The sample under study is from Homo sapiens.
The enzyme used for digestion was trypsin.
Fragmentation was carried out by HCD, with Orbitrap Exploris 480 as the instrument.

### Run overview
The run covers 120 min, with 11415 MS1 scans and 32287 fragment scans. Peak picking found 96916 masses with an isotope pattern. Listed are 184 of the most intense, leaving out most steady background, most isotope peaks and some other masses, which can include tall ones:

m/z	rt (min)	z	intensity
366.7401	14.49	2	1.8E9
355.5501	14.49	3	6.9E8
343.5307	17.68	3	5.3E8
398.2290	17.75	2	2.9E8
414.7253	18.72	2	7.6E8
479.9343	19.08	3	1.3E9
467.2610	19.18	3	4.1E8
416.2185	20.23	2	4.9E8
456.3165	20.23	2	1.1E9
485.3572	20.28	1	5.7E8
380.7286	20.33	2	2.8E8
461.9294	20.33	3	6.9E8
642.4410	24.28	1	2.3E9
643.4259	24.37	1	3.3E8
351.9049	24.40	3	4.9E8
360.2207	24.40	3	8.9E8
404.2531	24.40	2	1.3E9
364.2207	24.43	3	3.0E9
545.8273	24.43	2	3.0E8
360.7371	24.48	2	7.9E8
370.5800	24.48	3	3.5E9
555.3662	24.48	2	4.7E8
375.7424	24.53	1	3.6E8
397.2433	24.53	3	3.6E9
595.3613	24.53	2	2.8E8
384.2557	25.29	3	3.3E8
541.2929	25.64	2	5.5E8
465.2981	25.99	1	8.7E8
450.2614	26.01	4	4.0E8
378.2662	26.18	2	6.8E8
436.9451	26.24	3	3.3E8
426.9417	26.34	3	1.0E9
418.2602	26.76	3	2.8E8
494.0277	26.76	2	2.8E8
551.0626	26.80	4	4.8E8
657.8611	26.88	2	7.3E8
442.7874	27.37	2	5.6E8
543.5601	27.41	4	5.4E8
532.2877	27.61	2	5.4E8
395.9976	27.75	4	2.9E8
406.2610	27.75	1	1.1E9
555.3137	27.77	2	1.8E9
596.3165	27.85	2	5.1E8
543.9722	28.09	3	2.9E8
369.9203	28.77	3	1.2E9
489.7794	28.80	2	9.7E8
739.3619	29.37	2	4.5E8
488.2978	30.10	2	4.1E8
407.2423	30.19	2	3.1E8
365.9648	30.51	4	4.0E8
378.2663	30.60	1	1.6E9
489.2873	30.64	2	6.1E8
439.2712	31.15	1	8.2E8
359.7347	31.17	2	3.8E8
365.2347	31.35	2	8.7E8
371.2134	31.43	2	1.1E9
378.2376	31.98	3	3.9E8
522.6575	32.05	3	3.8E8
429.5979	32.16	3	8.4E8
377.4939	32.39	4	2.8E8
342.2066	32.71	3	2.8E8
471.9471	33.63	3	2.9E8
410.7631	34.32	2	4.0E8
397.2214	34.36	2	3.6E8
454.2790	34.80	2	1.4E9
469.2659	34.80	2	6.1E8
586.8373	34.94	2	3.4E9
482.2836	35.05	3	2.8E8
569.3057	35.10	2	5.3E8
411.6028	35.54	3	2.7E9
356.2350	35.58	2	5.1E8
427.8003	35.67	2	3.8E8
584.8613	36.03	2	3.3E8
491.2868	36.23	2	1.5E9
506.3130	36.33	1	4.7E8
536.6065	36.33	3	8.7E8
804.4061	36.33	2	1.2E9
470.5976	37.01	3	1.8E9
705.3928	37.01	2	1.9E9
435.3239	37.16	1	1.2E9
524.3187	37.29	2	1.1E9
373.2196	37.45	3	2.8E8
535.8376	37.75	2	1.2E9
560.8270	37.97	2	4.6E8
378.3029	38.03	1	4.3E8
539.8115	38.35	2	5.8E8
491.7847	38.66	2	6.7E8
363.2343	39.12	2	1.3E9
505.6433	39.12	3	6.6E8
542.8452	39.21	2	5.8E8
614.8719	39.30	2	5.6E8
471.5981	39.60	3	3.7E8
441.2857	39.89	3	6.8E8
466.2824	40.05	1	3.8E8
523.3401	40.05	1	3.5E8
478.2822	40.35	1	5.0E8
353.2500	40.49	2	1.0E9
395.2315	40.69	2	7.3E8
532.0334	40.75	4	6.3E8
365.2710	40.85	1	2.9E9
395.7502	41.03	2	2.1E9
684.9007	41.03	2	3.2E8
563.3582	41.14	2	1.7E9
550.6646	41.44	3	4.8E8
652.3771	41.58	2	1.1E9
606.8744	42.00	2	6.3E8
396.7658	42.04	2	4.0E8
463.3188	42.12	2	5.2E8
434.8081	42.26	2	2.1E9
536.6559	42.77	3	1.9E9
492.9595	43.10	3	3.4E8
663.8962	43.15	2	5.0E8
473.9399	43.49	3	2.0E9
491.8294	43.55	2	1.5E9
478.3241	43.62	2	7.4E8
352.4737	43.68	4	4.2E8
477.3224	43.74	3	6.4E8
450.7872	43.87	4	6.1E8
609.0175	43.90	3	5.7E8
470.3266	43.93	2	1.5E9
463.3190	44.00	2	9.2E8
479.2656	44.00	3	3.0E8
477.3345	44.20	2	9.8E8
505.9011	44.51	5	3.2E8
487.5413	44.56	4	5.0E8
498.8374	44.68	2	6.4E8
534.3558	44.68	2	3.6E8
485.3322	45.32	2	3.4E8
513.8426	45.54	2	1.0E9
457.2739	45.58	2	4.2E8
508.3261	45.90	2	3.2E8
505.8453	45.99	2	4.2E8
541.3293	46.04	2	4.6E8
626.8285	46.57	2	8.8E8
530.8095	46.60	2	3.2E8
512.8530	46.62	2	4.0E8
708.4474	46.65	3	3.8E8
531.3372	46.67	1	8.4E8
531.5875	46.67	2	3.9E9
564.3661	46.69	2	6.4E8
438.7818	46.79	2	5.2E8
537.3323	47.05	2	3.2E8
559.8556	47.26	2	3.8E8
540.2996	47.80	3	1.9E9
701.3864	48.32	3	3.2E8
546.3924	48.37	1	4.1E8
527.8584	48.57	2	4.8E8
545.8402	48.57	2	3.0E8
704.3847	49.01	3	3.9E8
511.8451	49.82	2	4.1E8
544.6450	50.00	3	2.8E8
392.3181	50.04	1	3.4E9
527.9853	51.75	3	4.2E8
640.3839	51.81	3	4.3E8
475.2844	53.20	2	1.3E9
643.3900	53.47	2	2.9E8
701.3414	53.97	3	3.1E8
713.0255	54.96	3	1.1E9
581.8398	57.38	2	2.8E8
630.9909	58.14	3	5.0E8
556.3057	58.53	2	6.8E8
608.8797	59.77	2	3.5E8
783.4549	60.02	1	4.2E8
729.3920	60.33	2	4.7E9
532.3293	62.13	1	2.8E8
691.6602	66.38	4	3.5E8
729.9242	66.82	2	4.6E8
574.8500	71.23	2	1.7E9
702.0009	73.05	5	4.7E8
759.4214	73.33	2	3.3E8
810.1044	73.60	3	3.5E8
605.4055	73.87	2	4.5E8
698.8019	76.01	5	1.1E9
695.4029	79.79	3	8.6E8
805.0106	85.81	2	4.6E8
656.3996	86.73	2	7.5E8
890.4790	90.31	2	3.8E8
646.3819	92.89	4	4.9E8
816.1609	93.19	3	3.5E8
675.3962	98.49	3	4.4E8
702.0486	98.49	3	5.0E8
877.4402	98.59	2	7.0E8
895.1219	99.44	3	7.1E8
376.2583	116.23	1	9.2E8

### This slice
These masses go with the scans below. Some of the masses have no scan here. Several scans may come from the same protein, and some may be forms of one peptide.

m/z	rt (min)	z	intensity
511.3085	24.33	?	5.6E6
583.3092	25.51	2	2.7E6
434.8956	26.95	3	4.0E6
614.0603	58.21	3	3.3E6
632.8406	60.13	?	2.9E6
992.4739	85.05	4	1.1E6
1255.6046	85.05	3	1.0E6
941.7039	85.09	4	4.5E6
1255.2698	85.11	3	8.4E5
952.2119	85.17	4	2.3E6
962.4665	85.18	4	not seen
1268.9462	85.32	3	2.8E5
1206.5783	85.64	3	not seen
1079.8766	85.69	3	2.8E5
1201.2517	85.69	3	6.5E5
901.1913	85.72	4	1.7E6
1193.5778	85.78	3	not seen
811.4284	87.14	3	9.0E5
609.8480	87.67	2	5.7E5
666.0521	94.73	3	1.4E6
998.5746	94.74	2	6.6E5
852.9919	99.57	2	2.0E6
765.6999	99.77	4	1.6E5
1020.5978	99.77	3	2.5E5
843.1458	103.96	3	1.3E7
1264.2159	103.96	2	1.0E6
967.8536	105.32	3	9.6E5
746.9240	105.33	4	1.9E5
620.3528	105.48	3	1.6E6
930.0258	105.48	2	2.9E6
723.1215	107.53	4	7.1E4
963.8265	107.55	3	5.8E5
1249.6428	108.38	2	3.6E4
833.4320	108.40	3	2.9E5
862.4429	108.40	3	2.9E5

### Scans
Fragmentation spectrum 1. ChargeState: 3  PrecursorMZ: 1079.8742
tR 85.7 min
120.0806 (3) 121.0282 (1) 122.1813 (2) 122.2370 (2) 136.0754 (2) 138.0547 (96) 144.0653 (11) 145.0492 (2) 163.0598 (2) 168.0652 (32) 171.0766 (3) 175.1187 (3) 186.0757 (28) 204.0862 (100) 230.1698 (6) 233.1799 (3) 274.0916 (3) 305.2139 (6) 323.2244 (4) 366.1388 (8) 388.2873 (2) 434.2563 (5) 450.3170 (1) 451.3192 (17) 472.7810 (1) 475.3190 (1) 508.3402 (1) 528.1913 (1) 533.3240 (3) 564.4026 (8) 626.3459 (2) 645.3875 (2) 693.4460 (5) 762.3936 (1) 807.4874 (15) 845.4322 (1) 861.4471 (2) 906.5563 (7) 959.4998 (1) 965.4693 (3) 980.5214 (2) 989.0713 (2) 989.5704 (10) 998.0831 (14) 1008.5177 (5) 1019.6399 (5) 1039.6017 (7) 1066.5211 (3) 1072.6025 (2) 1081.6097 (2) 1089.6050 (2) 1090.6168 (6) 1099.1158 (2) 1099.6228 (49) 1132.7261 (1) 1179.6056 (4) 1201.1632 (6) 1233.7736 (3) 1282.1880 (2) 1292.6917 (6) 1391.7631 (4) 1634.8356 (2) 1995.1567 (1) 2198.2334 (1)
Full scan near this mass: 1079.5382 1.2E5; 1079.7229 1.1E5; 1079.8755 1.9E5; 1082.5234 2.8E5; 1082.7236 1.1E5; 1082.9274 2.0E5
Peaks accounted for: 451.3192 y1, 564.4026 y2, 693.4460 y3, 807.4874 y4, 906.5563 y5, 1019.6399 y6, 1132.7261 y7, 1233.7736 y8, 434.2563 b1, 533.3240 b2, 762.3936 b4, 1089.6050 b7, 845.4322 b5-H2O, 959.4998 b6-NH3, 138.0547 HexNAc fragment oxonium, 144.0653 HexNAc fragment oxonium, 168.0652 HexNAc-2H2O oxonium, 186.0757 HexNAc-H2O oxonium, 204.0862 HexNAc oxonium, 366.1388 HexHexNAc oxonium, 528.1913 Hex2HexNAc oxonium, 998.0831 Y0^2+, 1099.6228 Y1^2+, 1201.1632 Y2^2+, 1282.1880 Y3^2+, 1995.1567 Y0, 2198.2334 Y1, 305.2139 tag ion
Proposed sequence: [+304.2071]-EVNDTLLVNELK[+304.2071] plus an N-glycan near 1241 Da; its composition is open, taking the precursor as the M+1 isotope peak
Est. probability: 0.90

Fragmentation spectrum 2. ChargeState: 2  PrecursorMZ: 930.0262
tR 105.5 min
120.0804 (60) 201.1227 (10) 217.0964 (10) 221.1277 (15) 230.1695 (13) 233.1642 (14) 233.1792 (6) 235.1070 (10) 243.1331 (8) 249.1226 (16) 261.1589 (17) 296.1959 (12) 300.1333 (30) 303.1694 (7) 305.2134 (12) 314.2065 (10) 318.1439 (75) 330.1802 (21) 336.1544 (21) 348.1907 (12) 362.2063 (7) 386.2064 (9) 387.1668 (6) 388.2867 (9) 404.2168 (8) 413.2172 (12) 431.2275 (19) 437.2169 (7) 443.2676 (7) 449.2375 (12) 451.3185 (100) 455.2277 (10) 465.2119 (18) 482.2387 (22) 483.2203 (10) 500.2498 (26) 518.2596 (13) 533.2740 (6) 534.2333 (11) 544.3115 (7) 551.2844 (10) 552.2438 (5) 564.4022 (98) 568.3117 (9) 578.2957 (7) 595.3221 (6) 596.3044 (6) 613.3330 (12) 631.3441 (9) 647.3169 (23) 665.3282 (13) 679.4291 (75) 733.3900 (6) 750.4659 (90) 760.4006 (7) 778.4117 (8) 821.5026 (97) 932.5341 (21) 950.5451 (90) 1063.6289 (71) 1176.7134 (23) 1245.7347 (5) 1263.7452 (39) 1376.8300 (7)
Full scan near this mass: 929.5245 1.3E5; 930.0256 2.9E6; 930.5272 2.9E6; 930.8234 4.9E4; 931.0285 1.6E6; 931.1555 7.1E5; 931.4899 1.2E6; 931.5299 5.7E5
Peaks accounted for: 451.3185 y1, 564.4022 y2, 679.4291 y3, 750.4659 y4, 821.5026 y5, 950.5451 y6, 1063.6289 y7, 1176.7134 y8, 1263.7452 y9, 1376.8300 y10, 235.1070 b2, 336.1544 b3, 483.2203 b4, 596.3044 b5, 932.5341 y6-H2O, 1245.7347 y9-H2O, 217.0964 b2-H2O, 318.1439 b3-H2O, 465.2119 b4-H2O, 578.2957 b5-H2O, 665.3282 b6-H2O, 778.4117 b7-H2O, 455.2277 a4, 568.3117 a5, 201.1227 internal LS, 221.1277 internal TF-CO, 233.1642 internal FL-CO, 243.1331 internal LE, 249.1226 internal TF, 261.1589 internal FL, 296.1959 internal LSL-H2O, 314.2065 internal LSL, 330.1802 internal FLS-H2O, 348.1907 internal FLS, 362.2063 internal TFL, 449.2375 internal STFL, 120.0804 immonium F, 305.2134 tag ion
Proposed sequence: FSTFLSLLEAADLK[+304.2071]
Est. probability: 0.99

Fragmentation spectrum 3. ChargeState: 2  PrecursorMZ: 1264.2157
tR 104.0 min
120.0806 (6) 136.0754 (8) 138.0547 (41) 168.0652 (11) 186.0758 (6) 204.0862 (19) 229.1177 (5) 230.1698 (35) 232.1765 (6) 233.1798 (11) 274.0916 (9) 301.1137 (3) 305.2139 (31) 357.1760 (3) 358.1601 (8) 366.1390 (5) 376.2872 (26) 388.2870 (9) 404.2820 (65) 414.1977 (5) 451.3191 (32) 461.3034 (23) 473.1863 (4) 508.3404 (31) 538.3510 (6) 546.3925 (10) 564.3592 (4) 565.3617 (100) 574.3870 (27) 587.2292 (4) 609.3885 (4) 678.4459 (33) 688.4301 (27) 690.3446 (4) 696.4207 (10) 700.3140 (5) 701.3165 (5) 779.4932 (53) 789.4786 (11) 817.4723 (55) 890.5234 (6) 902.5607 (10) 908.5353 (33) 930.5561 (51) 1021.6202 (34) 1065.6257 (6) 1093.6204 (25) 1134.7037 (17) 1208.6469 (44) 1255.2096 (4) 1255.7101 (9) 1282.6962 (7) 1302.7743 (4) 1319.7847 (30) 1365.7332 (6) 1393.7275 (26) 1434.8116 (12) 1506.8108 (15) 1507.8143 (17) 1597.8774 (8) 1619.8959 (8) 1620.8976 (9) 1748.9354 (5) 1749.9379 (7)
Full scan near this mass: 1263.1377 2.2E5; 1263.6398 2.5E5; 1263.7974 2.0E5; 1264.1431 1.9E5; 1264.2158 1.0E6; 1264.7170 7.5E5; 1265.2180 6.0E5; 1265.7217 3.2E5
Peaks accounted for: 451.3191 y1, 508.3404 y2, 565.3617 y3, 678.4459 y4, 779.4932 y5, 908.5353 y6, 1021.6202 y7, 1134.7037 y8, 1319.7847 y10, 1434.8116 y11, 1597.8774 y12, 404.2820 b1, 461.3034 b2, 574.3870 b3, 688.4301 b4, 817.4723 b5, 930.5561 b6, 1093.6204 b7, 1208.6469 b8, 1393.7275 b10, 1506.8108 b11, 1619.8959 b12, 1748.9354 b13, 890.5234 y6-H2O, 376.2872 a1, 546.3925 a3, 789.4786 a5, 902.5607 a6, 1065.6257 a7, 1365.7332 a10, 1255.2096 parent-H2O^2+, 1255.7101 parent-NH3^2+, 301.1137 internal N[+0.9840]GQ, 357.1760 internal LNE, 414.1977 internal GLNE, 136.0754 immonium Y, 305.2139 tag ion, 1507.8143 b11 M+1, 1620.8976 b12 M+1, 1749.9379 b13 M+1
Proposed sequence: [+304.2071]-VGLNELYN[+0.9840]GQILETIGGK[+304.2071]
Est. probability: 0.99

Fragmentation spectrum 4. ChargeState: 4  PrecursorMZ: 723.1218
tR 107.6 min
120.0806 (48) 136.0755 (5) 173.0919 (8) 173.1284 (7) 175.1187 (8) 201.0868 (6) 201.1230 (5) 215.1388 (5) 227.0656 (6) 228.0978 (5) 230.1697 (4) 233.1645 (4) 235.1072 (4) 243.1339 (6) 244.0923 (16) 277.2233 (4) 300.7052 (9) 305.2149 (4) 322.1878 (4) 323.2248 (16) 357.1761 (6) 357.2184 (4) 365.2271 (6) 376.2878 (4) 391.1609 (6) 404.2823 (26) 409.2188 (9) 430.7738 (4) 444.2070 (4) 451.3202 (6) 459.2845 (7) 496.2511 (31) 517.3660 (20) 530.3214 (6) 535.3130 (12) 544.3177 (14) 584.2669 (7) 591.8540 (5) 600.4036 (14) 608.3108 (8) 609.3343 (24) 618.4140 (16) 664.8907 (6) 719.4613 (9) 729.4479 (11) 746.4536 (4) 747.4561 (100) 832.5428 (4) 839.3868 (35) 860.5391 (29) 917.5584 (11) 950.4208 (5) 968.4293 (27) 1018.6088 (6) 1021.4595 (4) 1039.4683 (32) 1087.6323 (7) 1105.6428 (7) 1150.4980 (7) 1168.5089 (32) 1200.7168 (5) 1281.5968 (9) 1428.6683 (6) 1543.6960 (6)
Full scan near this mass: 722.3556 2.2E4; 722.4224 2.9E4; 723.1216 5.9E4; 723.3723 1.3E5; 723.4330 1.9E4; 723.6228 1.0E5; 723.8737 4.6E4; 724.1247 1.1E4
Peaks accounted for: 175.1187 y1, 322.1878 y2, 409.2188 y3, 496.2511 y4, 609.3343 y5, 839.3868 y7, 968.4293 y8, 1039.4683 y9, 1168.5089 y10, 1281.5968 y11, 1428.6683 y12, 1543.6960 y13, 404.2823 b1, 517.3660 b2, 618.4140 b3, 747.4561 b4, 860.5391 b5, 917.5584 b6, 1018.6088 b7, 1105.6428 b8, 950.4208 y8-H2O, 1021.4595 y9-H2O, 1150.4980 y10-H2O, 600.4036 b3-H2O, 729.4479 b4-H2O, 1087.6323 b8-H2O, 1200.7168 b9-H2O, 376.2878 a1, 719.4613 a4, 832.5428 a5, 173.0919 internal EA-CO, 173.1284 internal SI-CO, 201.0868 internal EA, 201.1230 internal SI, 215.1388 internal LT, 235.1072 internal SF, 243.1339 internal Q[+0.9840]I, 244.0923 internal QD, 357.1761 internal IQD, 391.1609 internal QDF, 444.2070 internal SIQD, 120.0806 immonium F, 305.2149 tag ion
Proposed sequence: [+304.2071]-VLTQ[+0.9840]IGTSIQDFIEAEDDLSSFR
Est. probability: 0.99

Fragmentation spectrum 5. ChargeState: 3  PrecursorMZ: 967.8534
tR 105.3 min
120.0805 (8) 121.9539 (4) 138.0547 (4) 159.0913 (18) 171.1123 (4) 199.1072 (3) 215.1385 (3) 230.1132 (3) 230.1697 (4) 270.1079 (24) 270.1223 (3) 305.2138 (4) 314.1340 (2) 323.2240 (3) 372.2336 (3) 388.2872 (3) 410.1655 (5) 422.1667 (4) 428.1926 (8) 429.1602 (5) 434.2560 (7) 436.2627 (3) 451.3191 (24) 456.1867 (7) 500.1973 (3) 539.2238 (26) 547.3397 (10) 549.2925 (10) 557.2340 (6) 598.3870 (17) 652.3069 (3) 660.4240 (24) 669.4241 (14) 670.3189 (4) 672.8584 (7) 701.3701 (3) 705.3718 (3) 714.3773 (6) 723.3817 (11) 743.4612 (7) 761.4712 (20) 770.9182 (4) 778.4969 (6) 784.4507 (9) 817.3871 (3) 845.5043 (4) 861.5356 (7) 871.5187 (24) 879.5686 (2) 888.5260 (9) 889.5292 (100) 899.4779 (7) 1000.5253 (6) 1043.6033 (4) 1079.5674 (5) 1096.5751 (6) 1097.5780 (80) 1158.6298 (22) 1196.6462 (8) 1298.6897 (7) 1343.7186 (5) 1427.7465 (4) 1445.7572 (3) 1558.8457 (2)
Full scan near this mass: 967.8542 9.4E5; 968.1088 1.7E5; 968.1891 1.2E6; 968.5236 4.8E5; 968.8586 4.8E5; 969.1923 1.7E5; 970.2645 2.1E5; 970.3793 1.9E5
Peaks accounted for: 451.3191 y1, 598.3870 y2, 669.4241 y3, 784.4507 y4, 899.4779 y5, 1000.5253 y6, 1097.5780 y7, 549.2925 y7^2+, 1196.6462 y8, 1343.7186 y9, 434.2560 b1, 547.3397 b2, 660.4240 b3, 761.4712 b4, 889.5292 b5, 1043.6033 b7, 1158.6298 b8, 1445.7572 b10, 1558.8457 b11, 1079.5674 y7-H2O, 770.9182 y11-NH3^2+, 743.4612 b4-H2O, 871.5187 b5-H2O, 1427.7465 b10-H2O, 861.5356 a5, 171.1123 internal PT-CO, 199.1072 internal PT, 215.1385 internal LT, 230.1132 internal TQ, 270.1079 internal PGD, 314.1340 internal PTN[+0.9840], 429.1602 internal PTN[+0.9840]D, 456.1867 internal PGDW, 500.1973 internal PTN[+0.9840]DA, 557.2340 internal PGDWT, 670.3189 internal PGDWTL, 120.0805 immonium F, 159.0913 immonium W, 305.2138 tag ion
Proposed sequence: [+304.2071]-ELLTQPGDWTLFVPTN[+0.9840]DAFK[+304.2071]
Est. probability: 0.99

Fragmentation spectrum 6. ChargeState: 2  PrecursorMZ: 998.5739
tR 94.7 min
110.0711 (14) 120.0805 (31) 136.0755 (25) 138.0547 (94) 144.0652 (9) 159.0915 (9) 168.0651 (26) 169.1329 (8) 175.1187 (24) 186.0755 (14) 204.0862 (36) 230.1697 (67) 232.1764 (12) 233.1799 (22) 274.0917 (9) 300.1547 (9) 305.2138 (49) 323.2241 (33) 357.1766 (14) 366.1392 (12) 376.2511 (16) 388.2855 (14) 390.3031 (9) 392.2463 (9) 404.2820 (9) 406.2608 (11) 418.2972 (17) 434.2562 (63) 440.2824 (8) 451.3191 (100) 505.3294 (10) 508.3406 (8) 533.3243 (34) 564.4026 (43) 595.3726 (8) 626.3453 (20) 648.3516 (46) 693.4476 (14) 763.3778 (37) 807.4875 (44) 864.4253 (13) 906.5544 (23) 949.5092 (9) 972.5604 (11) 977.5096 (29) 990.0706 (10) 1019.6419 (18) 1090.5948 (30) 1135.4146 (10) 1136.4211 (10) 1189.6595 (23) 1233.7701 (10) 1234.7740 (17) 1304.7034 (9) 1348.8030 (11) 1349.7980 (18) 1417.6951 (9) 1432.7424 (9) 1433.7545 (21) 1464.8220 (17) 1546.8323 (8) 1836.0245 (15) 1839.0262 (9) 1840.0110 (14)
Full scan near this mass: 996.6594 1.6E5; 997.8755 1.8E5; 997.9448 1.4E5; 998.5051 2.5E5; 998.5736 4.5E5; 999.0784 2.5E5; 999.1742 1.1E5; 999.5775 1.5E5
Peaks accounted for: 451.3191 y1, 564.4026 y2, 693.4476 y3, 807.4875 y4, 906.5544 y5, 1019.6419 y6, 1233.7701 y8, 1348.8030 y9, 434.2562 b1, 533.3243 b2, 648.3516 b3, 763.3778 b4, 864.4253 b5, 977.5096 b6, 1090.5948 b7, 1189.6595 b8, 1432.7424 b10, 406.2608 a1, 505.3294 a2, 949.5092 a6, 990.0706 parent-NH3^2+, 357.1766 internal NEL, 440.2824 internal LLVN, 305.2138 tag ion
Proposed sequence: [+304.2071]-EVN[+0.9840]DTLLVNELK[+304.2071]
Est. probability: 0.99

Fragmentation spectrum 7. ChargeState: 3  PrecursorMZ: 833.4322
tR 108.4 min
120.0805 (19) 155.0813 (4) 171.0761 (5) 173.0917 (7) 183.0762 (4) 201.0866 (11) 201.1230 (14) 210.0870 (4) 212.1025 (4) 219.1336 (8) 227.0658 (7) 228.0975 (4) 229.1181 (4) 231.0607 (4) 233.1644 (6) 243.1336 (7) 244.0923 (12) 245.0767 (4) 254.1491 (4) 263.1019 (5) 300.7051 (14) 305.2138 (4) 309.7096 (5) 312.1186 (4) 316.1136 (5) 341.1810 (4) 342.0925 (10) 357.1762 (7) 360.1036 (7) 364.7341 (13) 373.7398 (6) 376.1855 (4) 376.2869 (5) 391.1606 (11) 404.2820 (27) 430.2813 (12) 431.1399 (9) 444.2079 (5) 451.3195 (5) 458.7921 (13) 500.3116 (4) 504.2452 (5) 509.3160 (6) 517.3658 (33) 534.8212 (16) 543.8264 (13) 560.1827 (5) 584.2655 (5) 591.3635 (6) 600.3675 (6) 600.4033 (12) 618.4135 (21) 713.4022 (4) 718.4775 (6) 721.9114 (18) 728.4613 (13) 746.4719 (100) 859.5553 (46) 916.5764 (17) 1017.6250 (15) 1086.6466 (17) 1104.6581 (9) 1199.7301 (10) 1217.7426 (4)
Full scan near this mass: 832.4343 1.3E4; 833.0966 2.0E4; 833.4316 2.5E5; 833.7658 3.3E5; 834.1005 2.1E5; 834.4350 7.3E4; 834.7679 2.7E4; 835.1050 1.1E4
Compared with scan 4, this peptide measures about 391.18 Da lighter. Shared peaks include scan 4's b1, b2 and b3.
Peaks accounted for: 219.1336 y2, 404.2820 b1, 517.3658 b2, 618.4135 b3, 746.4719 b4, 859.5553 b5, 916.5764 b6, 1017.6250 b7, 1104.6581 b8, 1217.7426 b9, 201.1230 y2-H2O, 600.4033 b3-H2O, 728.4613 b4-H2O, 1086.6466 b8-H2O, 1199.7301 b9-H2O, 376.2869 a1, 718.4775 a4, 173.0917 internal EA-CO, 183.0762 internal EA-H2O, 201.0866 internal EA, 227.0658 internal ED-H2O, 229.1181 internal DL, 231.0607 internal DD, 243.1336 internal IE, 244.0923 internal QD, 245.0767 internal ED, 263.1019 internal DF, 316.1136 internal AED, 342.0925 internal EDD-H2O, 357.1762 internal IQD, 360.1036 internal EDD, 376.1855 internal DFI, 391.1606 internal QDF, 431.1399 internal AEDD, 444.2079 internal SIQD, 504.2452 internal IQDF, 120.0805 immonium F, 305.2138 tag ion
Proposed sequence: [+304.2071]-VLTQIGTSIQDFIEAEDDLS
Est. probability: 0.99

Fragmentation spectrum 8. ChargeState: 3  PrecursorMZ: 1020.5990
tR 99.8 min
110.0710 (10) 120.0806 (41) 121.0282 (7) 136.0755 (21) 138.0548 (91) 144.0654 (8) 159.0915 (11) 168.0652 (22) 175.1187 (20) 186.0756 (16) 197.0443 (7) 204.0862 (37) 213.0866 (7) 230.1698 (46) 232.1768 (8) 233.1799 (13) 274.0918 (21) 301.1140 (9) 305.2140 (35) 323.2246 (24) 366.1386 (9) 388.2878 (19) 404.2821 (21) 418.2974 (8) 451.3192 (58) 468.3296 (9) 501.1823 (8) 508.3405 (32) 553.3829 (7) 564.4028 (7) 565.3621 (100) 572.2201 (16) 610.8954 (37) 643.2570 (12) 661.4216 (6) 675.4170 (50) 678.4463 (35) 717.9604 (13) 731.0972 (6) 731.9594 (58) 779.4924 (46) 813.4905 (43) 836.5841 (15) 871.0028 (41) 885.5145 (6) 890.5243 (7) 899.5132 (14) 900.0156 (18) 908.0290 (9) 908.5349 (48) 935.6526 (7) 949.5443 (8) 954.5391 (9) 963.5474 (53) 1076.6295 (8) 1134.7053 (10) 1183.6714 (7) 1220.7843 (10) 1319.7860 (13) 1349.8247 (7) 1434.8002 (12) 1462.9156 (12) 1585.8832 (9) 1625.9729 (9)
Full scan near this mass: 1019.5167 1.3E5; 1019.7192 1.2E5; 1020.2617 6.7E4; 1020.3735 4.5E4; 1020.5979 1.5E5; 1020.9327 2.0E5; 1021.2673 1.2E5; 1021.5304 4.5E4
Relative to scan 3, the neutral mass is about 532.36 Da heavier. Recurring here: scan 3's y2, y3, y4, y5, y6, y8, y10 and y11. Moved by the same mass: that scan's b4 to 1220.7843 (b6 here), b5 to 1349.8247 (b7 here), b6 to 1462.9156 (b8 here), b7 to 1625.9729 (b9 here).
Peaks accounted for: 451.3192 y1, 508.3405 y2, 565.3621 y3, 678.4463 y4, 779.4924 y5, 908.5349 y6, 1134.7053 y8, 1319.7860 y10, 1434.8002 y11, 404.2821 b1, 836.5841 b2, 935.6526 b3, 468.3296 b3^2+, 553.3829 b5^2+, 1220.7843 b6, 610.8954 b6^2+, 1349.8247 b7, 675.4170 b7^2+, 1462.9156 b8, 731.9594 b8^2+, 1625.9729 b9, 813.4905 b9^2+, 871.0028 b10^2+, 899.5132 b11^2+, 963.5474 b12^2+, 1076.6295 b14^2+, 661.4216 y4-NH3, 890.5243 y6-H2O, 954.5391 b12-H2O^2+, 301.1140 internal N[+0.9840]GQ, 136.0755 immonium Y, 305.2140 tag ion, 900.0156 b11^2+ M+1
Proposed sequence: [+304.2071]-VK[+304.2071]VGLN[+0.9840]ELYN[+0.9840]GQILETIGGK[+304.2071]
Est. probability: 0.99

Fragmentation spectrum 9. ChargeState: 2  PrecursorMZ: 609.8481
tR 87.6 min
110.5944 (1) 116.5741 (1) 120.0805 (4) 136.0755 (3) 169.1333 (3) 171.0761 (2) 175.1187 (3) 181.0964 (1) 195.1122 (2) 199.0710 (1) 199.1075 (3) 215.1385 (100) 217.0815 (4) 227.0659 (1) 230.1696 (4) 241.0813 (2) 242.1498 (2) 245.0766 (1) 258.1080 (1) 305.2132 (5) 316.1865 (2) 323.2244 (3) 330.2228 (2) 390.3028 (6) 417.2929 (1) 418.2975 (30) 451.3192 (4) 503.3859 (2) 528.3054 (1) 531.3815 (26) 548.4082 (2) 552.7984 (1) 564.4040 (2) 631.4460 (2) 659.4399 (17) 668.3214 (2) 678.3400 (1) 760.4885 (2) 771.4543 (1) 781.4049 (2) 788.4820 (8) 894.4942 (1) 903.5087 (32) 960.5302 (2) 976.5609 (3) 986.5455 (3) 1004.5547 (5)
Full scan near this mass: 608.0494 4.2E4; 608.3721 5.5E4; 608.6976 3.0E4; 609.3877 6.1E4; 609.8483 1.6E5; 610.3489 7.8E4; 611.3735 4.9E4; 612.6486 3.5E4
Peaks accounted for: 215.1385 y2, 316.1865 y3, 418.2975 b1, 531.3815 b2, 659.4399 b3, 788.4820 b4, 903.5087 b5, 1004.5547 b6, 771.4543 b4-NH3, 986.5455 b6-H2O, 390.3028 a1, 503.3859 a2, 631.4460 a3, 760.4885 a4, 976.5609 a6, 181.0964 internal TP-H2O, 199.0710 internal DT-H2O, 199.1075 internal TP, 217.0815 internal DT, 227.0659 internal ED-H2O, 242.1498 internal LQ, 245.0766 internal ED, 258.1080 internal QE, 305.2132 tag ion
Proposed sequence: [+304.2071]-LLQEDTPV
Est. probability: 0.99

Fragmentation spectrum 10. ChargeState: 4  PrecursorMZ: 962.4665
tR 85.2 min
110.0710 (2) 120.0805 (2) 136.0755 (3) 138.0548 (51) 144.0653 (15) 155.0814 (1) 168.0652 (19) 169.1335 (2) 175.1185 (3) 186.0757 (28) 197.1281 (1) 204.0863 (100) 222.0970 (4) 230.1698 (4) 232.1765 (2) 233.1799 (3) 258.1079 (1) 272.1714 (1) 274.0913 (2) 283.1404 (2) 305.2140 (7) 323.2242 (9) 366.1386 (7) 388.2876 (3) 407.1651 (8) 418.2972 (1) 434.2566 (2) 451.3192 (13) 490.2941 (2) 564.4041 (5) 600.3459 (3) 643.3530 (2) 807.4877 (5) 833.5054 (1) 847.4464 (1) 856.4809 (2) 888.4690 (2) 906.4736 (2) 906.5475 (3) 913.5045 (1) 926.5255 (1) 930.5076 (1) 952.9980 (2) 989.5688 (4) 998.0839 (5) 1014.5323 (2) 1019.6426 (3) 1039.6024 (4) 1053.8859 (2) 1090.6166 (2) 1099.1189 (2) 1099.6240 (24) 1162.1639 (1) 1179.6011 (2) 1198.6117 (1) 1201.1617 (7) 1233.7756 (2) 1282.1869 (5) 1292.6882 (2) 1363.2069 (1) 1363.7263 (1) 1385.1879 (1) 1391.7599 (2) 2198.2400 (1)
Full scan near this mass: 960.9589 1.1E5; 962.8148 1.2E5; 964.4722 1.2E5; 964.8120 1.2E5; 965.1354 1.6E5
Peaks accounted for: 451.3192 y1, 564.4041 y2, 807.4877 y4, 1019.6426 y6, 1233.7756 y8, 434.2566 b1, 138.0548 HexNAc fragment oxonium, 144.0653 HexNAc fragment oxonium, 168.0652 HexNAc-2H2O oxonium, 186.0757 HexNAc-H2O oxonium, 204.0863 HexNAc oxonium, 366.1386 HexHexNAc oxonium, 998.0839 Y0^2+, 1099.6240 Y1^2+, 1201.1617 Y2^2+, 1282.1869 Y3^2+, 1363.2069 Y4^2+, 2198.2400 Y1, 305.2140 tag ion
Proposed sequence: [+304.2071]-EVNDTLLVNELK[+304.2071], glycosylated (about 1851 Da of glycan, composition uncertain), taking the precursor as the M+1 isotope peak
Est. probability: 0.90

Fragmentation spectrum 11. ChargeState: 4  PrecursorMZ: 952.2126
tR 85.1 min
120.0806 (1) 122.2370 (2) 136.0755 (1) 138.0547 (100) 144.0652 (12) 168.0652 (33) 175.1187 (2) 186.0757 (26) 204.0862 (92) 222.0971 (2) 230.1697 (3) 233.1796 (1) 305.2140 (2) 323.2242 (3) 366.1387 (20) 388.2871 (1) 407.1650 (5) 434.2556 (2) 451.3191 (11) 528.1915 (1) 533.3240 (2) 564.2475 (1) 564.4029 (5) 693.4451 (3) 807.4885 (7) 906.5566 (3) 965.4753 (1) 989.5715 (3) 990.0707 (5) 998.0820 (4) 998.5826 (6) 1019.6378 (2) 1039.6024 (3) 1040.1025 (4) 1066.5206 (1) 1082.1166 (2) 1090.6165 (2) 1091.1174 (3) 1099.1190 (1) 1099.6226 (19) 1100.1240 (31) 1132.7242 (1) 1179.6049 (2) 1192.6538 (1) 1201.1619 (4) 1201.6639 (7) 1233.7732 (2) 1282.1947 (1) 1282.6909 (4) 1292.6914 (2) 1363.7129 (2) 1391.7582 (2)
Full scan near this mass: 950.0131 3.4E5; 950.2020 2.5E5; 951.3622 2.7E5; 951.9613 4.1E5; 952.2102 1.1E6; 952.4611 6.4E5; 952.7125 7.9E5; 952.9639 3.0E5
Peaks accounted for: 451.3191 y1, 564.4029 y2, 693.4451 y3, 807.4885 y4, 906.5566 y5, 1019.6378 y6, 1132.7242 y7, 1233.7732 y8, 434.2556 b1, 533.3240 b2, 138.0547 HexNAc fragment oxonium, 144.0652 HexNAc fragment oxonium, 168.0652 HexNAc-2H2O oxonium, 186.0757 HexNAc-H2O oxonium, 204.0862 HexNAc oxonium, 366.1387 HexHexNAc oxonium, 528.1915 Hex2HexNAc oxonium, 998.0820 Y0^2+, 1099.6226 Y1^2+, 1201.1619 Y2^2+, 1282.1947 Y3^2+, 305.2140 tag ion, 998.5826 Y0^2+ M+1, 1100.1240 Y1^2+ M+1, 1201.6639 Y2^2+ M+1, 1282.6909 Y3^2+ M+1
Proposed sequence: [+304.2071]-EVNDTLLVNELK[+304.2071] with an N-glycan of about 1810 Da, composition not settled, taking the precursor as the M+1 isotope peak
Est. probability: 0.90

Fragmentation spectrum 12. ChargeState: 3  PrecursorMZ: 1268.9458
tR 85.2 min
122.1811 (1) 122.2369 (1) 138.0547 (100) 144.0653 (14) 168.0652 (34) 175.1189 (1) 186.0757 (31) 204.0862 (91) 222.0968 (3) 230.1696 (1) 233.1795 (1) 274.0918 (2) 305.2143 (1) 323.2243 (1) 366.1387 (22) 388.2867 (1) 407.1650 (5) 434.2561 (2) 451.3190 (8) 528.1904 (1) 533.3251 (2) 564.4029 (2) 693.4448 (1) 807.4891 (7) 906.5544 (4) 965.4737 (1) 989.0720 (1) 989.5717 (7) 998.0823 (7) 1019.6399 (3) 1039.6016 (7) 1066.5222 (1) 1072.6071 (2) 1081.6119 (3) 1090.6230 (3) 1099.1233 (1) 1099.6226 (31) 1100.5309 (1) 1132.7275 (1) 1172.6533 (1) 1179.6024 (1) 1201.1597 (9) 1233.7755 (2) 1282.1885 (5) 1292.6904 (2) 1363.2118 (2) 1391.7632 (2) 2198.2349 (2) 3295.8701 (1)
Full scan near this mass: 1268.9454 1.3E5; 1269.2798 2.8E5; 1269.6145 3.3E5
Peaks accounted for: 451.3190 y1, 564.4029 y2, 693.4448 y3, 807.4891 y4, 906.5544 y5, 1019.6399 y6, 1132.7275 y7, 1233.7755 y8, 434.2561 b1, 533.3251 b2, 138.0547 HexNAc fragment oxonium, 144.0653 HexNAc fragment oxonium, 168.0652 HexNAc-2H2O oxonium, 186.0757 HexNAc-H2O oxonium, 204.0862 HexNAc oxonium, 366.1387 HexHexNAc oxonium, 528.1904 Hex2HexNAc oxonium, 998.0823 Y0^2+, 1099.6226 Y1^2+, 1172.6533 Y1+Fuc^2+, 1201.1597 Y2^2+, 1282.1885 Y3^2+, 1363.2118 Y4^2+, 2198.2349 Y1, 305.2143 tag ion
Proposed sequence: [+304.2071]-EVN[+1809.6661]DTLLVNELK[+304.2071]
Est. probability: 0.90

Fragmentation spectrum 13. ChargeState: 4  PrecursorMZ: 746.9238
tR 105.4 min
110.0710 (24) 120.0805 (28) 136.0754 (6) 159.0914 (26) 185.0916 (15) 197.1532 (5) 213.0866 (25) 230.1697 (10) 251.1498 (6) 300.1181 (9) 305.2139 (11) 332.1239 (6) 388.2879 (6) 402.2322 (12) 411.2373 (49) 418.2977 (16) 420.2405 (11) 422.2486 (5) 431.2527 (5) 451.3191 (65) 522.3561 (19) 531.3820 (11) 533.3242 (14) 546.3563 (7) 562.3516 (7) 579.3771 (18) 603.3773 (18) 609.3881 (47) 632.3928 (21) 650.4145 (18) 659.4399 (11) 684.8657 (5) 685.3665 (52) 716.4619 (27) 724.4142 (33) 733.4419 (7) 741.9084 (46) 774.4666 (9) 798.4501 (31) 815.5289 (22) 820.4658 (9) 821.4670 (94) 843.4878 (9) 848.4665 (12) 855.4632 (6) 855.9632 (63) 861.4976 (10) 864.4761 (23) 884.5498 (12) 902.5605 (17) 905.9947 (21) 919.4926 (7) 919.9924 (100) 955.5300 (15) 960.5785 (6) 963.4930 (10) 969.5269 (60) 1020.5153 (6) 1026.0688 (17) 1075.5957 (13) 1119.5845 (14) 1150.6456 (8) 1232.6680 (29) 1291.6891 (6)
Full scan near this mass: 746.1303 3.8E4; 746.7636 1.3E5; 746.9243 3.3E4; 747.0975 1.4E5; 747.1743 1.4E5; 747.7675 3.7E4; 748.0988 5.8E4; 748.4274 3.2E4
Peaks accounted for: 451.3191 y1, 522.3561 y2, 609.3881 y3, 724.4142 y4, 821.4670 y5, 411.2373 y5^2+, 420.2405 b1, 533.3242 b2, 632.3928 b3, 733.4419 b4, 848.4665 b5, 963.4930 b6, 1020.5153 b7, 1119.5845 b8, 1232.6680 b9, 685.3665 b10^2+, 741.9084 b11^2+, 798.4501 b12^2+, 855.9632 b13^2+, 919.9924 b14^2+, 969.5269 b15^2+, 1026.0688 b16^2+, 402.2322 y5-H2O^2+, 185.0916 internal PD-CO, 213.0866 internal PD, 251.1498 internal IH, 300.1181 internal PDS, 110.0710 immonium H, 305.2139 tag ion
Proposed sequence: [+304.2071]-DIVTN[+0.9840]N[+0.9840]GVIHLIDQVLIPDSAK[+304.2071]
Est. probability: 0.99

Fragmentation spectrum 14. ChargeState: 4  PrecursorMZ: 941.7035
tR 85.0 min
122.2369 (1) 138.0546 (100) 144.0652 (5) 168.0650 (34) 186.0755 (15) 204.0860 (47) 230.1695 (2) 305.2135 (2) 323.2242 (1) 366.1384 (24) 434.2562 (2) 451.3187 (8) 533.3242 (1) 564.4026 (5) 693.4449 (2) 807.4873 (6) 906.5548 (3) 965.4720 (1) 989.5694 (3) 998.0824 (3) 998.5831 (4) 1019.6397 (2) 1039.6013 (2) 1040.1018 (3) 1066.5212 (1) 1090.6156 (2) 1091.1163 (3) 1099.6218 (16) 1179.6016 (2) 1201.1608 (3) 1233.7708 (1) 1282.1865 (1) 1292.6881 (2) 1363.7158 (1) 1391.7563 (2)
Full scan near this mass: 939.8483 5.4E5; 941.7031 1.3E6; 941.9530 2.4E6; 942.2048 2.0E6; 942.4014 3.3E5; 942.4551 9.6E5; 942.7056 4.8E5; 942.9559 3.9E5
Peaks accounted for: 451.3187 y1, 564.4026 y2, 693.4449 y3, 807.4873 y4, 906.5548 y5, 1019.6397 y6, 1233.7708 y8, 434.2562 b1, 533.3242 b2, 138.0546 HexNAc fragment oxonium, 144.0652 HexNAc fragment oxonium, 168.0650 HexNAc-2H2O oxonium, 186.0755 HexNAc-H2O oxonium, 204.0860 HexNAc oxonium, 366.1384 HexHexNAc oxonium, 998.0824 Y0^2+, 1099.6218 Y1^2+, 1201.1608 Y2^2+, 1282.1865 Y3^2+, 305.2135 tag ion, 998.5831 Y0^2+ M+1
Proposed sequence: [+304.2071]-EVNDTLLVNELK[+304.2071] carrying about 1769 Da of N-glycan of unsettled composition
Est. probability: 0.90

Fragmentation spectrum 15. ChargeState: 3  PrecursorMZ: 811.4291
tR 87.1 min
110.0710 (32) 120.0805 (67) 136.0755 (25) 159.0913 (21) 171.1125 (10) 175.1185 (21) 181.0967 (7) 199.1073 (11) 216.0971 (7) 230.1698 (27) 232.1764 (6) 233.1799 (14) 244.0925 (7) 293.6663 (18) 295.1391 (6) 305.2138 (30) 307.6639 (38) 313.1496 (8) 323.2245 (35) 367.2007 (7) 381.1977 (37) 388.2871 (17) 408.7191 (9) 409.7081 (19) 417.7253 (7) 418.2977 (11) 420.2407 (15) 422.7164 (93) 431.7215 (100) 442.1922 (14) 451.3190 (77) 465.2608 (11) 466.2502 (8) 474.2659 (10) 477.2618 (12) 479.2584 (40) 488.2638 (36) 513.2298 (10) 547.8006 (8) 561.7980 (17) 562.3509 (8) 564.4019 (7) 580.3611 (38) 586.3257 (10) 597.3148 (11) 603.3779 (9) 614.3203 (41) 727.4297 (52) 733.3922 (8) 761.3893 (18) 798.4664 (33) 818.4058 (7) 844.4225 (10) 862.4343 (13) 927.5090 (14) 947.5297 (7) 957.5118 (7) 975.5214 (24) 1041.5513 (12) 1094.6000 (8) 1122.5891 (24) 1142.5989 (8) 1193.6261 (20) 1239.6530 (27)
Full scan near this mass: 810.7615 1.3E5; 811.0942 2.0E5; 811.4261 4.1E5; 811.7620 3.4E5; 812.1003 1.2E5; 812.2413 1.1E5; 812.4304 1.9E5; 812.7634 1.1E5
Peaks accounted for: 451.3190 y1, 580.3611 y2, 727.4297 y3, 798.4664 y4, 927.5090 y5, 1041.5513 y6, 1142.5989 y7, 1239.6530 y8, 420.2407 b1, 477.2618 b2, 614.3203 b3, 307.6639 b3^2+, 761.3893 b4, 381.1977 b4^2+, 862.4343 b5, 431.7215 b5^2+, 975.5214 b6, 488.2638 b6^2+, 1122.5891 b7, 561.7980 b7^2+, 1193.6261 b8, 597.3148 b8^2+, 562.3509 y2-H2O, 844.4225 b5-H2O, 422.7164 b5-H2O^2+, 957.5118 b6-H2O, 479.2584 b6-H2O^2+, 586.3257 a3, 733.3922 a4, 947.5297 a6, 1094.6000 a7, 171.1125 internal PT-CO, 181.0967 internal PT-H2O, 199.1073 internal PT, 216.0971 internal TN, 244.0925 internal NE, 295.1391 internal PTN-H2O, 313.1496 internal PTN, 442.1922 internal PTNE, 513.2298 internal PTNEA, 110.0710 immonium H, 120.0805 immonium F, 305.2138 tag ion
Proposed sequence: [+304.2071]-DGHFTLFAPTNEAFEK[+304.2071]
Est. probability: 0.99

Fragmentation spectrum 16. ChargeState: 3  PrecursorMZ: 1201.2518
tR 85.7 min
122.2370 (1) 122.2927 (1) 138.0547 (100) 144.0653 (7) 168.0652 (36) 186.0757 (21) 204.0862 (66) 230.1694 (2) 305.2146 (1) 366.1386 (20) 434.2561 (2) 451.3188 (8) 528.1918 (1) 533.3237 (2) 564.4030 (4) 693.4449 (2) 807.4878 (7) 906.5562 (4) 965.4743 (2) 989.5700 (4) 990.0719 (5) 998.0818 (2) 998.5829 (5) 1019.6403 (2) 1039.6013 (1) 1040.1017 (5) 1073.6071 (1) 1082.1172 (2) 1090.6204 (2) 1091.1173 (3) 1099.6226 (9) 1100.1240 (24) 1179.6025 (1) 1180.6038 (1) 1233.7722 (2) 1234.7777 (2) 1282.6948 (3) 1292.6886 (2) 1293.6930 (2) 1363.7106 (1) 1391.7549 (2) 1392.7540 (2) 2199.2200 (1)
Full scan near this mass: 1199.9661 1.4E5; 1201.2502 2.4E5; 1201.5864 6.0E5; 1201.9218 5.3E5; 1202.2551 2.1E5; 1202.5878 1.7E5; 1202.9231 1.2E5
Peaks accounted for: 451.3188 y1, 564.4030 y2, 693.4449 y3, 807.4878 y4, 906.5562 y5, 1019.6403 y6, 1233.7722 y8, 434.2561 b1, 533.3237 b2, 138.0547 HexNAc fragment oxonium, 144.0653 HexNAc fragment oxonium, 168.0652 HexNAc-2H2O oxonium, 186.0757 HexNAc-H2O oxonium, 204.0862 HexNAc oxonium, 366.1386 HexHexNAc oxonium, 528.1918 Hex2HexNAc oxonium, 998.0818 Y0^2+, 1099.6226 Y1^2+, 305.2146 tag ion, 1234.7777 y8 M+1
Proposed sequence: [+304.2071]-EVNDTLLVNELK[+304.2071] with an N-glycan of about 1607 Da, composition not settled
Est. probability: 0.90

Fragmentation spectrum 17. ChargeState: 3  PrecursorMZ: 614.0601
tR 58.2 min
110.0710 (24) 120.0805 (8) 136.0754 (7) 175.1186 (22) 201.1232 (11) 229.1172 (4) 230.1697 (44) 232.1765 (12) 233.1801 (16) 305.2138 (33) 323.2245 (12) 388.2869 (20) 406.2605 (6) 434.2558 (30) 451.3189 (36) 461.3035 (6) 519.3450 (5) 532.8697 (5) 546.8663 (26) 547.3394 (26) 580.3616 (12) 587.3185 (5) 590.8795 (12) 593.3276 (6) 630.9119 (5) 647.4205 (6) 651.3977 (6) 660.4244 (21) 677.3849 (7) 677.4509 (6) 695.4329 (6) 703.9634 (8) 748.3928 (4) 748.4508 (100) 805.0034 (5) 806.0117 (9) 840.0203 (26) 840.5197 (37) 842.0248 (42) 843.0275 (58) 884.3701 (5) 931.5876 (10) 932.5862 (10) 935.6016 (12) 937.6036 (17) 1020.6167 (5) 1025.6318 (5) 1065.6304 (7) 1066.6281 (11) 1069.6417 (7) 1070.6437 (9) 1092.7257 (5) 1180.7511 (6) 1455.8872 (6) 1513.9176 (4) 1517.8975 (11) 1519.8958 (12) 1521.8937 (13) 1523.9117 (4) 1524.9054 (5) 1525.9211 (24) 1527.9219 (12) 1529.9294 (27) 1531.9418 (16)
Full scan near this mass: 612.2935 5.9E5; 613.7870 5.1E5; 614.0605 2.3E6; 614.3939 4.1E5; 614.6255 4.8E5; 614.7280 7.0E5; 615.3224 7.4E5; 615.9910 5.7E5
Peaks accounted for: 451.3189 y1, 580.3616 y2, 651.3977 y3, 748.4508 y4, 1180.7511 y5, 590.8795 y5^2+, 647.4205 y6^2+, 703.9634 y7^2+, 434.2558 b1, 547.3394 b2, 660.4244 b3, 1092.7257 b4, 546.8663 b4^2+, 630.9119 b6^2+, 695.4329 b7^2+, 406.2605 a1, 519.3450 a2, 305.2138 tag ion
Proposed sequence: [+304.2071]-EIIK[+304.2071]PAEK[+304.2071]
Est. probability: 0.99

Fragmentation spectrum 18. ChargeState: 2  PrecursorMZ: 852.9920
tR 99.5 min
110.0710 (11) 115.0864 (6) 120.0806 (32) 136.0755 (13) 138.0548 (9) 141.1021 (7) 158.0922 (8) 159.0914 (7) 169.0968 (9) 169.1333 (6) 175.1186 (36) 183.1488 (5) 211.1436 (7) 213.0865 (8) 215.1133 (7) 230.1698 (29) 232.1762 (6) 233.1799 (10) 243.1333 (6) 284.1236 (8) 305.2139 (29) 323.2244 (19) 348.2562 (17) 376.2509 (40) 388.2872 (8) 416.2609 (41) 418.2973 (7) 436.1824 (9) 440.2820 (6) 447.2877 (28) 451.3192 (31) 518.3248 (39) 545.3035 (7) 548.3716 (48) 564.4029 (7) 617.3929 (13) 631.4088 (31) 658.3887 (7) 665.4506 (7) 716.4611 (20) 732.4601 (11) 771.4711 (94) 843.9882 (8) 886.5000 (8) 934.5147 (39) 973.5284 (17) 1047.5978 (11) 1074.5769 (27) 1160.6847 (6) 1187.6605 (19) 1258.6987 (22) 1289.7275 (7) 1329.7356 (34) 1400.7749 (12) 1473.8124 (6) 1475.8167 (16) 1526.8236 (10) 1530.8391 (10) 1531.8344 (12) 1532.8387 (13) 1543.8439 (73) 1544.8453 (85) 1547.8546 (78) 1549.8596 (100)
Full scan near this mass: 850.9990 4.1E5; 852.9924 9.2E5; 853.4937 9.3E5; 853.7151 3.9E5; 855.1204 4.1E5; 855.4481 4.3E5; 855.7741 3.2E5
Peaks accounted for: 175.1186 y1, 416.2609 y4, 545.3035 y5, 658.3887 y6, 771.4711 y7, 886.5000 y8, 973.5284 y9, 1074.5769 y10, 1187.6605 y11, 1258.6987 y12, 1329.7356 y13, 376.2509 b1, 447.2877 b2, 518.3248 b3, 631.4088 b4, 732.4601 b5, 934.5147 b7, 1047.5978 b8, 1160.6847 b9, 1289.7275 b10, 158.0922 y1-NH3, 215.1133 y2-NH3, 348.2562 a1, 843.9882 parent-H2O^2+, 243.1333 internal LE, 305.2139 tag ion
Proposed sequence: [+304.2071]-AAAITSDILEALGR
Est. probability: 0.99

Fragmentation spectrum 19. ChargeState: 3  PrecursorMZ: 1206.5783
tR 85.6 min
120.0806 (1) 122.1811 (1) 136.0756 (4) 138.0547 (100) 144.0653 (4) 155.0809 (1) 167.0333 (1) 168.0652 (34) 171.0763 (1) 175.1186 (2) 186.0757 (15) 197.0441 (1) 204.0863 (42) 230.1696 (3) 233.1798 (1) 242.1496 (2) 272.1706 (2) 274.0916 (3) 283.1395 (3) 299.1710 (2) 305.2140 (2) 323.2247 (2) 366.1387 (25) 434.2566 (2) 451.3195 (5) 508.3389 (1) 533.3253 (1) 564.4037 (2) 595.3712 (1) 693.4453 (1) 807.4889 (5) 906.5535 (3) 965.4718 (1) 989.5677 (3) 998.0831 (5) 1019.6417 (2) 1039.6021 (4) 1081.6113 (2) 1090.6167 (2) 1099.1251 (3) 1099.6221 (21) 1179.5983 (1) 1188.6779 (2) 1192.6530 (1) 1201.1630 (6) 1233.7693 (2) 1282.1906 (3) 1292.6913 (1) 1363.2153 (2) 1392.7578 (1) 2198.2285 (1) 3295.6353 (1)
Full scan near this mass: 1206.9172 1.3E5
Peaks accounted for: 451.3195 y1, 564.4037 y2, 693.4453 y3, 807.4889 y4, 906.5535 y5, 1019.6417 y6, 1233.7693 y8, 434.2566 b1, 533.3253 b2, 1188.6779 b8, 138.0547 HexNAc fragment oxonium, 144.0653 HexNAc fragment oxonium, 168.0652 HexNAc-2H2O oxonium, 186.0757 HexNAc-H2O oxonium, 204.0863 HexNAc oxonium, 366.1387 HexHexNAc oxonium, 998.0831 Y0^2+, 1099.6221 Y1^2+, 1201.1630 Y2^2+, 1282.1906 Y3^2+, 1363.2153 Y4^2+, 2198.2285 Y1, 305.2140 tag ion
Proposed sequence: [+304.2071]-EVN[+1622.5816]DTLLVNELK[+304.2071]
Est. probability: 0.90

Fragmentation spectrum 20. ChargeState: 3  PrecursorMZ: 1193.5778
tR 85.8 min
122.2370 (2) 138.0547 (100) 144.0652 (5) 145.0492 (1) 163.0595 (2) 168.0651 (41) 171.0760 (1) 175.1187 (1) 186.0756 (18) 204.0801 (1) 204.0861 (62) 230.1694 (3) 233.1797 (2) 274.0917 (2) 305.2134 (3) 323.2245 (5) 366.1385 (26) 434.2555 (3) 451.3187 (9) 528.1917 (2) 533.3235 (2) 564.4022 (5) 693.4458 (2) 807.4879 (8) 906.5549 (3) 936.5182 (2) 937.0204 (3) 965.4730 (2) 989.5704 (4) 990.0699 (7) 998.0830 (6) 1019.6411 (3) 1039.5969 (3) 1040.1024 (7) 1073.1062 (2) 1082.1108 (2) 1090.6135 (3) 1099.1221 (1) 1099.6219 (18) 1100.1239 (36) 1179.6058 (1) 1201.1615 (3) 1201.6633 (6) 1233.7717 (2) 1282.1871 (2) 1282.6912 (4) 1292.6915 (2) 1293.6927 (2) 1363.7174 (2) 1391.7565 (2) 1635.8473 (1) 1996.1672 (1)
Peaks accounted for: 451.3187 y1, 564.4022 y2, 693.4458 y3, 807.4879 y4, 906.5549 y5, 1019.6411 y6, 1233.7717 y8, 434.2555 b1, 533.3235 b2, 138.0547 HexNAc fragment oxonium, 144.0652 HexNAc fragment oxonium, 168.0651 HexNAc-2H2O oxonium, 186.0756 HexNAc-H2O oxonium, 204.0861 HexNAc oxonium, 366.1385 HexHexNAc oxonium, 528.1917 Hex2HexNAc oxonium, 998.0830 Y0^2+, 1099.6219 Y1^2+, 1201.1615 Y2^2+, 1282.1871 Y3^2+, 305.2134 tag ion, 1100.1239 Y1^2+ M+1, 1201.6633 Y2^2+ M+1, 1282.6912 Y3^2+ M+1
Proposed sequence: [+304.2071]-EVN[+1581.5551]DTLLVNELK[+304.2071] with an M+2 precursor
Est. probability: 0.90

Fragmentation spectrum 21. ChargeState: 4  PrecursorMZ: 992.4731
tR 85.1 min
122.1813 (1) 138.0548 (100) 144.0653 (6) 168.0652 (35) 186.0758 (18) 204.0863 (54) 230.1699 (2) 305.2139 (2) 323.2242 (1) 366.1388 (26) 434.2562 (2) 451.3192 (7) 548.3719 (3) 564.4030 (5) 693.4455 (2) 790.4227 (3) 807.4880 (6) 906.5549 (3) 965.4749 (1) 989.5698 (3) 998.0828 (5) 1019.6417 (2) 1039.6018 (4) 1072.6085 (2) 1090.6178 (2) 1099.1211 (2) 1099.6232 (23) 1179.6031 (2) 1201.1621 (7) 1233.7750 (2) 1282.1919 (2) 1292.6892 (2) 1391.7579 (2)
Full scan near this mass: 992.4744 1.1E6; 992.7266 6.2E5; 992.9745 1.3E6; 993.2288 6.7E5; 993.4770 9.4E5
Peaks accounted for: 451.3192 y1, 564.4030 y2, 693.4455 y3, 807.4880 y4, 906.5549 y5, 1019.6417 y6, 1233.7750 y8, 434.2562 b1, 138.0548 HexNAc fragment oxonium, 144.0653 HexNAc fragment oxonium, 168.0652 HexNAc-2H2O oxonium, 186.0758 HexNAc-H2O oxonium, 204.0863 HexNAc oxonium, 366.1388 HexHexNAc oxonium, 998.0828 Y0^2+, 1099.6232 Y1^2+, 1201.1621 Y2^2+, 1282.1919 Y3^2+, 305.2139 tag ion
Proposed sequence: [+304.2071]-EVNDTLLVNELK[+304.2071], glycosylated (about 1972 Da of glycan, composition uncertain)
Est. probability: 0.90

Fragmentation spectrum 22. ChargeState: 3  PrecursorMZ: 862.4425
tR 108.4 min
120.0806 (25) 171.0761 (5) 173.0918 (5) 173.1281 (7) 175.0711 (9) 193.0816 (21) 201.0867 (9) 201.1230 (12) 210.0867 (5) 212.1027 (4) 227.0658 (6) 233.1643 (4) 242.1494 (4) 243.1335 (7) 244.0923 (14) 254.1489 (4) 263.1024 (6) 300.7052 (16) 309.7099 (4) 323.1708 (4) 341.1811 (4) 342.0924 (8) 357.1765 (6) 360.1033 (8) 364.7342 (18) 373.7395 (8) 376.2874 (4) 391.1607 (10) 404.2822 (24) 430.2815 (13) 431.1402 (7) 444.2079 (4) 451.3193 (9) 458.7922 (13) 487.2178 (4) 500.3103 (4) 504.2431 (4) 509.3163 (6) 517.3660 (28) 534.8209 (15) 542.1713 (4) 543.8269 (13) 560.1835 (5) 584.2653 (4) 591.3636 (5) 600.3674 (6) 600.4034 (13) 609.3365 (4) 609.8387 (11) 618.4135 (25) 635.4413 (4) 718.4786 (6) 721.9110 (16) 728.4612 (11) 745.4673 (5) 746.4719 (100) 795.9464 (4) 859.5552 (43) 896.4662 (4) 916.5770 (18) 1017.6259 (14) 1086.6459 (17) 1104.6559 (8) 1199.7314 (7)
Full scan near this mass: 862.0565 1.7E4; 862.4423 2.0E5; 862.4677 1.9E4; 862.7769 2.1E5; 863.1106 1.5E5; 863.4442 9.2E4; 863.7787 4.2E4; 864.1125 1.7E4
Against scan 7, the neutral mass is about 87.03 Da heavier. The two peak together, so the shorter may have broken off the longer in the ion source. Recurring here: that scan's b1, b2, b3, b4, b5, b6, b7 and b8.
Peaks accounted for: 193.0816 y2, 404.2822 b1, 517.3660 b2, 618.4135 b3, 746.4719 b4, 859.5552 b5, 916.5770 b6, 1017.6259 b7, 1104.6559 b8, 175.0711 y2-H2O, 600.4034 b3-H2O, 728.4612 b4-H2O, 1086.6459 b8-H2O, 1199.7314 b9-H2O, 376.2874 a1, 718.4786 a4, 173.0918 internal EA-CO, 173.1281 internal SI-CO, 201.0867 internal EA, 201.1230 internal SI, 242.1494 internal QI, 243.1335 internal IE, 244.0923 internal QD, 263.1024 internal DF, 342.0924 internal EDD-H2O, 357.1765 internal IQD, 360.1033 internal EDD, 391.1607 internal QDF, 431.1402 internal AEDD, 444.2079 internal SIQD, 504.2431 internal IQDF, 120.0806 immonium F
Proposed sequence: [+304.2071]-VLTQIGTSIQDFIEAEDDLSS
Est. probability: 0.90

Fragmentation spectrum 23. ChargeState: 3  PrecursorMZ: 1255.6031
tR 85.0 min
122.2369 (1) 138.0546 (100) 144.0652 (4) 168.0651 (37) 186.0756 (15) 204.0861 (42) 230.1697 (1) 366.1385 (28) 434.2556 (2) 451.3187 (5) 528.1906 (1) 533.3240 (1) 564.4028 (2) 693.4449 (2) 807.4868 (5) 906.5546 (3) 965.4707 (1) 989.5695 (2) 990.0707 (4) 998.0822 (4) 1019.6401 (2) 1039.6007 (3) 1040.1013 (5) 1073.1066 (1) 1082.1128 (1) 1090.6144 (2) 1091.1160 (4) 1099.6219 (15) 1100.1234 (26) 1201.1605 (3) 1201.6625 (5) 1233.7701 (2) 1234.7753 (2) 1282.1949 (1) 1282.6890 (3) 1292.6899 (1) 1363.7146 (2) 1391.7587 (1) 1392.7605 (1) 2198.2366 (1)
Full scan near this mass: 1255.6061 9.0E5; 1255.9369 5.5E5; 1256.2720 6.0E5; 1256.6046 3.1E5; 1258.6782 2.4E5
Peaks accounted for: 451.3187 y1, 564.4028 y2, 693.4449 y3, 807.4868 y4, 906.5546 y5, 1019.6401 y6, 1233.7701 y8, 434.2556 b1, 533.3240 b2, 138.0546 HexNAc fragment oxonium, 144.0652 HexNAc fragment oxonium, 168.0651 HexNAc-2H2O oxonium, 186.0756 HexNAc-H2O oxonium, 204.0861 HexNAc oxonium, 366.1385 HexHexNAc oxonium, 528.1906 Hex2HexNAc oxonium, 998.0822 Y0^2+, 1099.6219 Y1^2+, 1201.1605 Y2^2+, 1282.1949 Y3^2+, 2198.2366 Y1, 1100.1234 Y1^2+ M+1, 1201.6625 Y2^2+ M+1, 1234.7753 y8 M+1
Proposed sequence: [+304.2071]-EVNDTLLVNELK[+304.2071] carrying about 1769 Da of N-glycan of unsettled composition, taking the precursor as the M+1 isotope peak
Est. probability: 0.90

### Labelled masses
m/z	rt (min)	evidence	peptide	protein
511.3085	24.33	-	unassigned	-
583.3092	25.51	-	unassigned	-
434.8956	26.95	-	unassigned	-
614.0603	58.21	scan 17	[+304.2071]-EIIK[+304.2071]PAEK[+304.2071]	POSTN
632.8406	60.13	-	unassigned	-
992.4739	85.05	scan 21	[+304.2071]-EVNDTLLVNELK[+304.2071], glycosylated (about 1972 Da of glycan, composition uncertain)	POSTN
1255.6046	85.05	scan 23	[+304.2071]-EVNDTLLVNELK[+304.2071] plus an N-glycan near 1769 Da; its composition is open, taking the precursor as the M+1 isotope peak	POSTN
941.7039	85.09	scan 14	[+304.2071]-EVNDTLLVNELK[+304.2071] with an N-glycan of about 1769 Da, composition not settled	POSTN
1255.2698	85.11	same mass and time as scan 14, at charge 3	[+304.2071]-EVNDTLLVNELK[+304.2071], glycosylated (about 1769 Da of glycan, composition uncertain)	POSTN
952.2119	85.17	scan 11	[+304.2071]-EVNDTLLVNELK[+304.2071], glycosylated (about 1810 Da of glycan, composition uncertain), taking the precursor as the M+1 isotope peak	POSTN
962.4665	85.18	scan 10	[+304.2071]-EVNDTLLVNELK[+304.2071], glycosylated (about 1851 Da of glycan, composition uncertain), taking the precursor as the M+1 isotope peak	POSTN
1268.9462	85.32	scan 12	[+304.2071]-EVN[+1809.6661]DTLLVNELK[+304.2071]	POSTN
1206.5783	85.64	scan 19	[+304.2071]-EVN[+1622.5816]DTLLVNELK[+304.2071]	POSTN
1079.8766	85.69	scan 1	[+304.2071]-EVNDTLLVNELK[+304.2071] with an N-glycan of about 1241 Da, composition not settled, taking the precursor as the M+1 isotope peak	POSTN
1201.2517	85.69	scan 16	[+304.2071]-EVNDTLLVNELK[+304.2071] with an N-glycan of about 1607 Da, composition not settled	POSTN
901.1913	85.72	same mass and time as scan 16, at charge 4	[+304.2071]-EVNDTLLVNELK[+304.2071] with an N-glycan of about 1607 Da, composition not settled	POSTN
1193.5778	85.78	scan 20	[+304.2071]-EVN[+1581.5551]DTLLVNELK[+304.2071] with an M+2 precursor	POSTN
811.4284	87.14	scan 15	[+304.2071]-DGHFTLFAPTNEAFEK[+304.2071]	POSTN
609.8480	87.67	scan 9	[+304.2071]-LLQEDTPV	a variant or close relative of POSTN
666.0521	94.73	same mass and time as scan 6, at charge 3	[+304.2071]-EVN[+0.9840]DTLLVNELK[+304.2071]	POSTN
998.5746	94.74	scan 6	[+304.2071]-EVN[+0.9840]DTLLVNELK[+304.2071]	POSTN
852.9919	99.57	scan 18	[+304.2071]-AAAITSDILEALGR	POSTN
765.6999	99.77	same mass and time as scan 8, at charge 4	[+304.2071]-VK[+304.2071]VGLN[+0.9840]ELYN[+0.9840]GQILETIGGK[+304.2071]	POSTN
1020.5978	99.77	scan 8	[+304.2071]-VK[+304.2071]VGLN[+0.9840]ELYN[+0.9840]GQILETIGGK[+304.2071]	POSTN
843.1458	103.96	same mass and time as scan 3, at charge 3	[+304.2071]-VGLNELYN[+0.9840]GQILETIGGK[+304.2071]	POSTN
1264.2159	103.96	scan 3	[+304.2071]-VGLNELYN[+0.9840]GQILETIGGK[+304.2071]	POSTN
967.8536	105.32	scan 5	[+304.2071]-ELLTQPGDWTLFVPTN[+0.9840]DAFK[+304.2071]	POSTN
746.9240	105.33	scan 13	[+304.2071]-DIVTN[+0.9840]N[+0.9840]GVIHLIDQVLIPDSAK[+304.2071]	POSTN
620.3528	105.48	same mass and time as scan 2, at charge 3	FSTFLSLLEAADLK[+304.2071]	POSTN
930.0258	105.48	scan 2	FSTFLSLLEAADLK[+304.2071]	POSTN
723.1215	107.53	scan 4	[+304.2071]-VLTQ[+0.9840]IGTSIQDFIEAEDDLSSFR	POSTN
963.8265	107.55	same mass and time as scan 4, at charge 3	[+304.2071]-VLTQ[+0.9840]IGTSIQDFIEAEDDLSSFR	POSTN
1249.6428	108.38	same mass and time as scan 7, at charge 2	[+304.2071]-VLTQIGTSIQDFIEAEDDLS	POSTN
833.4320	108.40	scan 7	[+304.2071]-VLTQIGTSIQDFIEAEDDLS	POSTN
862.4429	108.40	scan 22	[+304.2071]-VLTQIGTSIQDFIEAEDDLSS	POSTN

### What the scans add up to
- Scans 1, 2, 3, 4, 5, 6, 7, 8, 9, 10, 11, 12, 13, 14, 15, 16, 17, 18, 19, 20, 21, 22 and 23: 13 peptides of Periostin (POSTN, Q15063) or of its close relatives.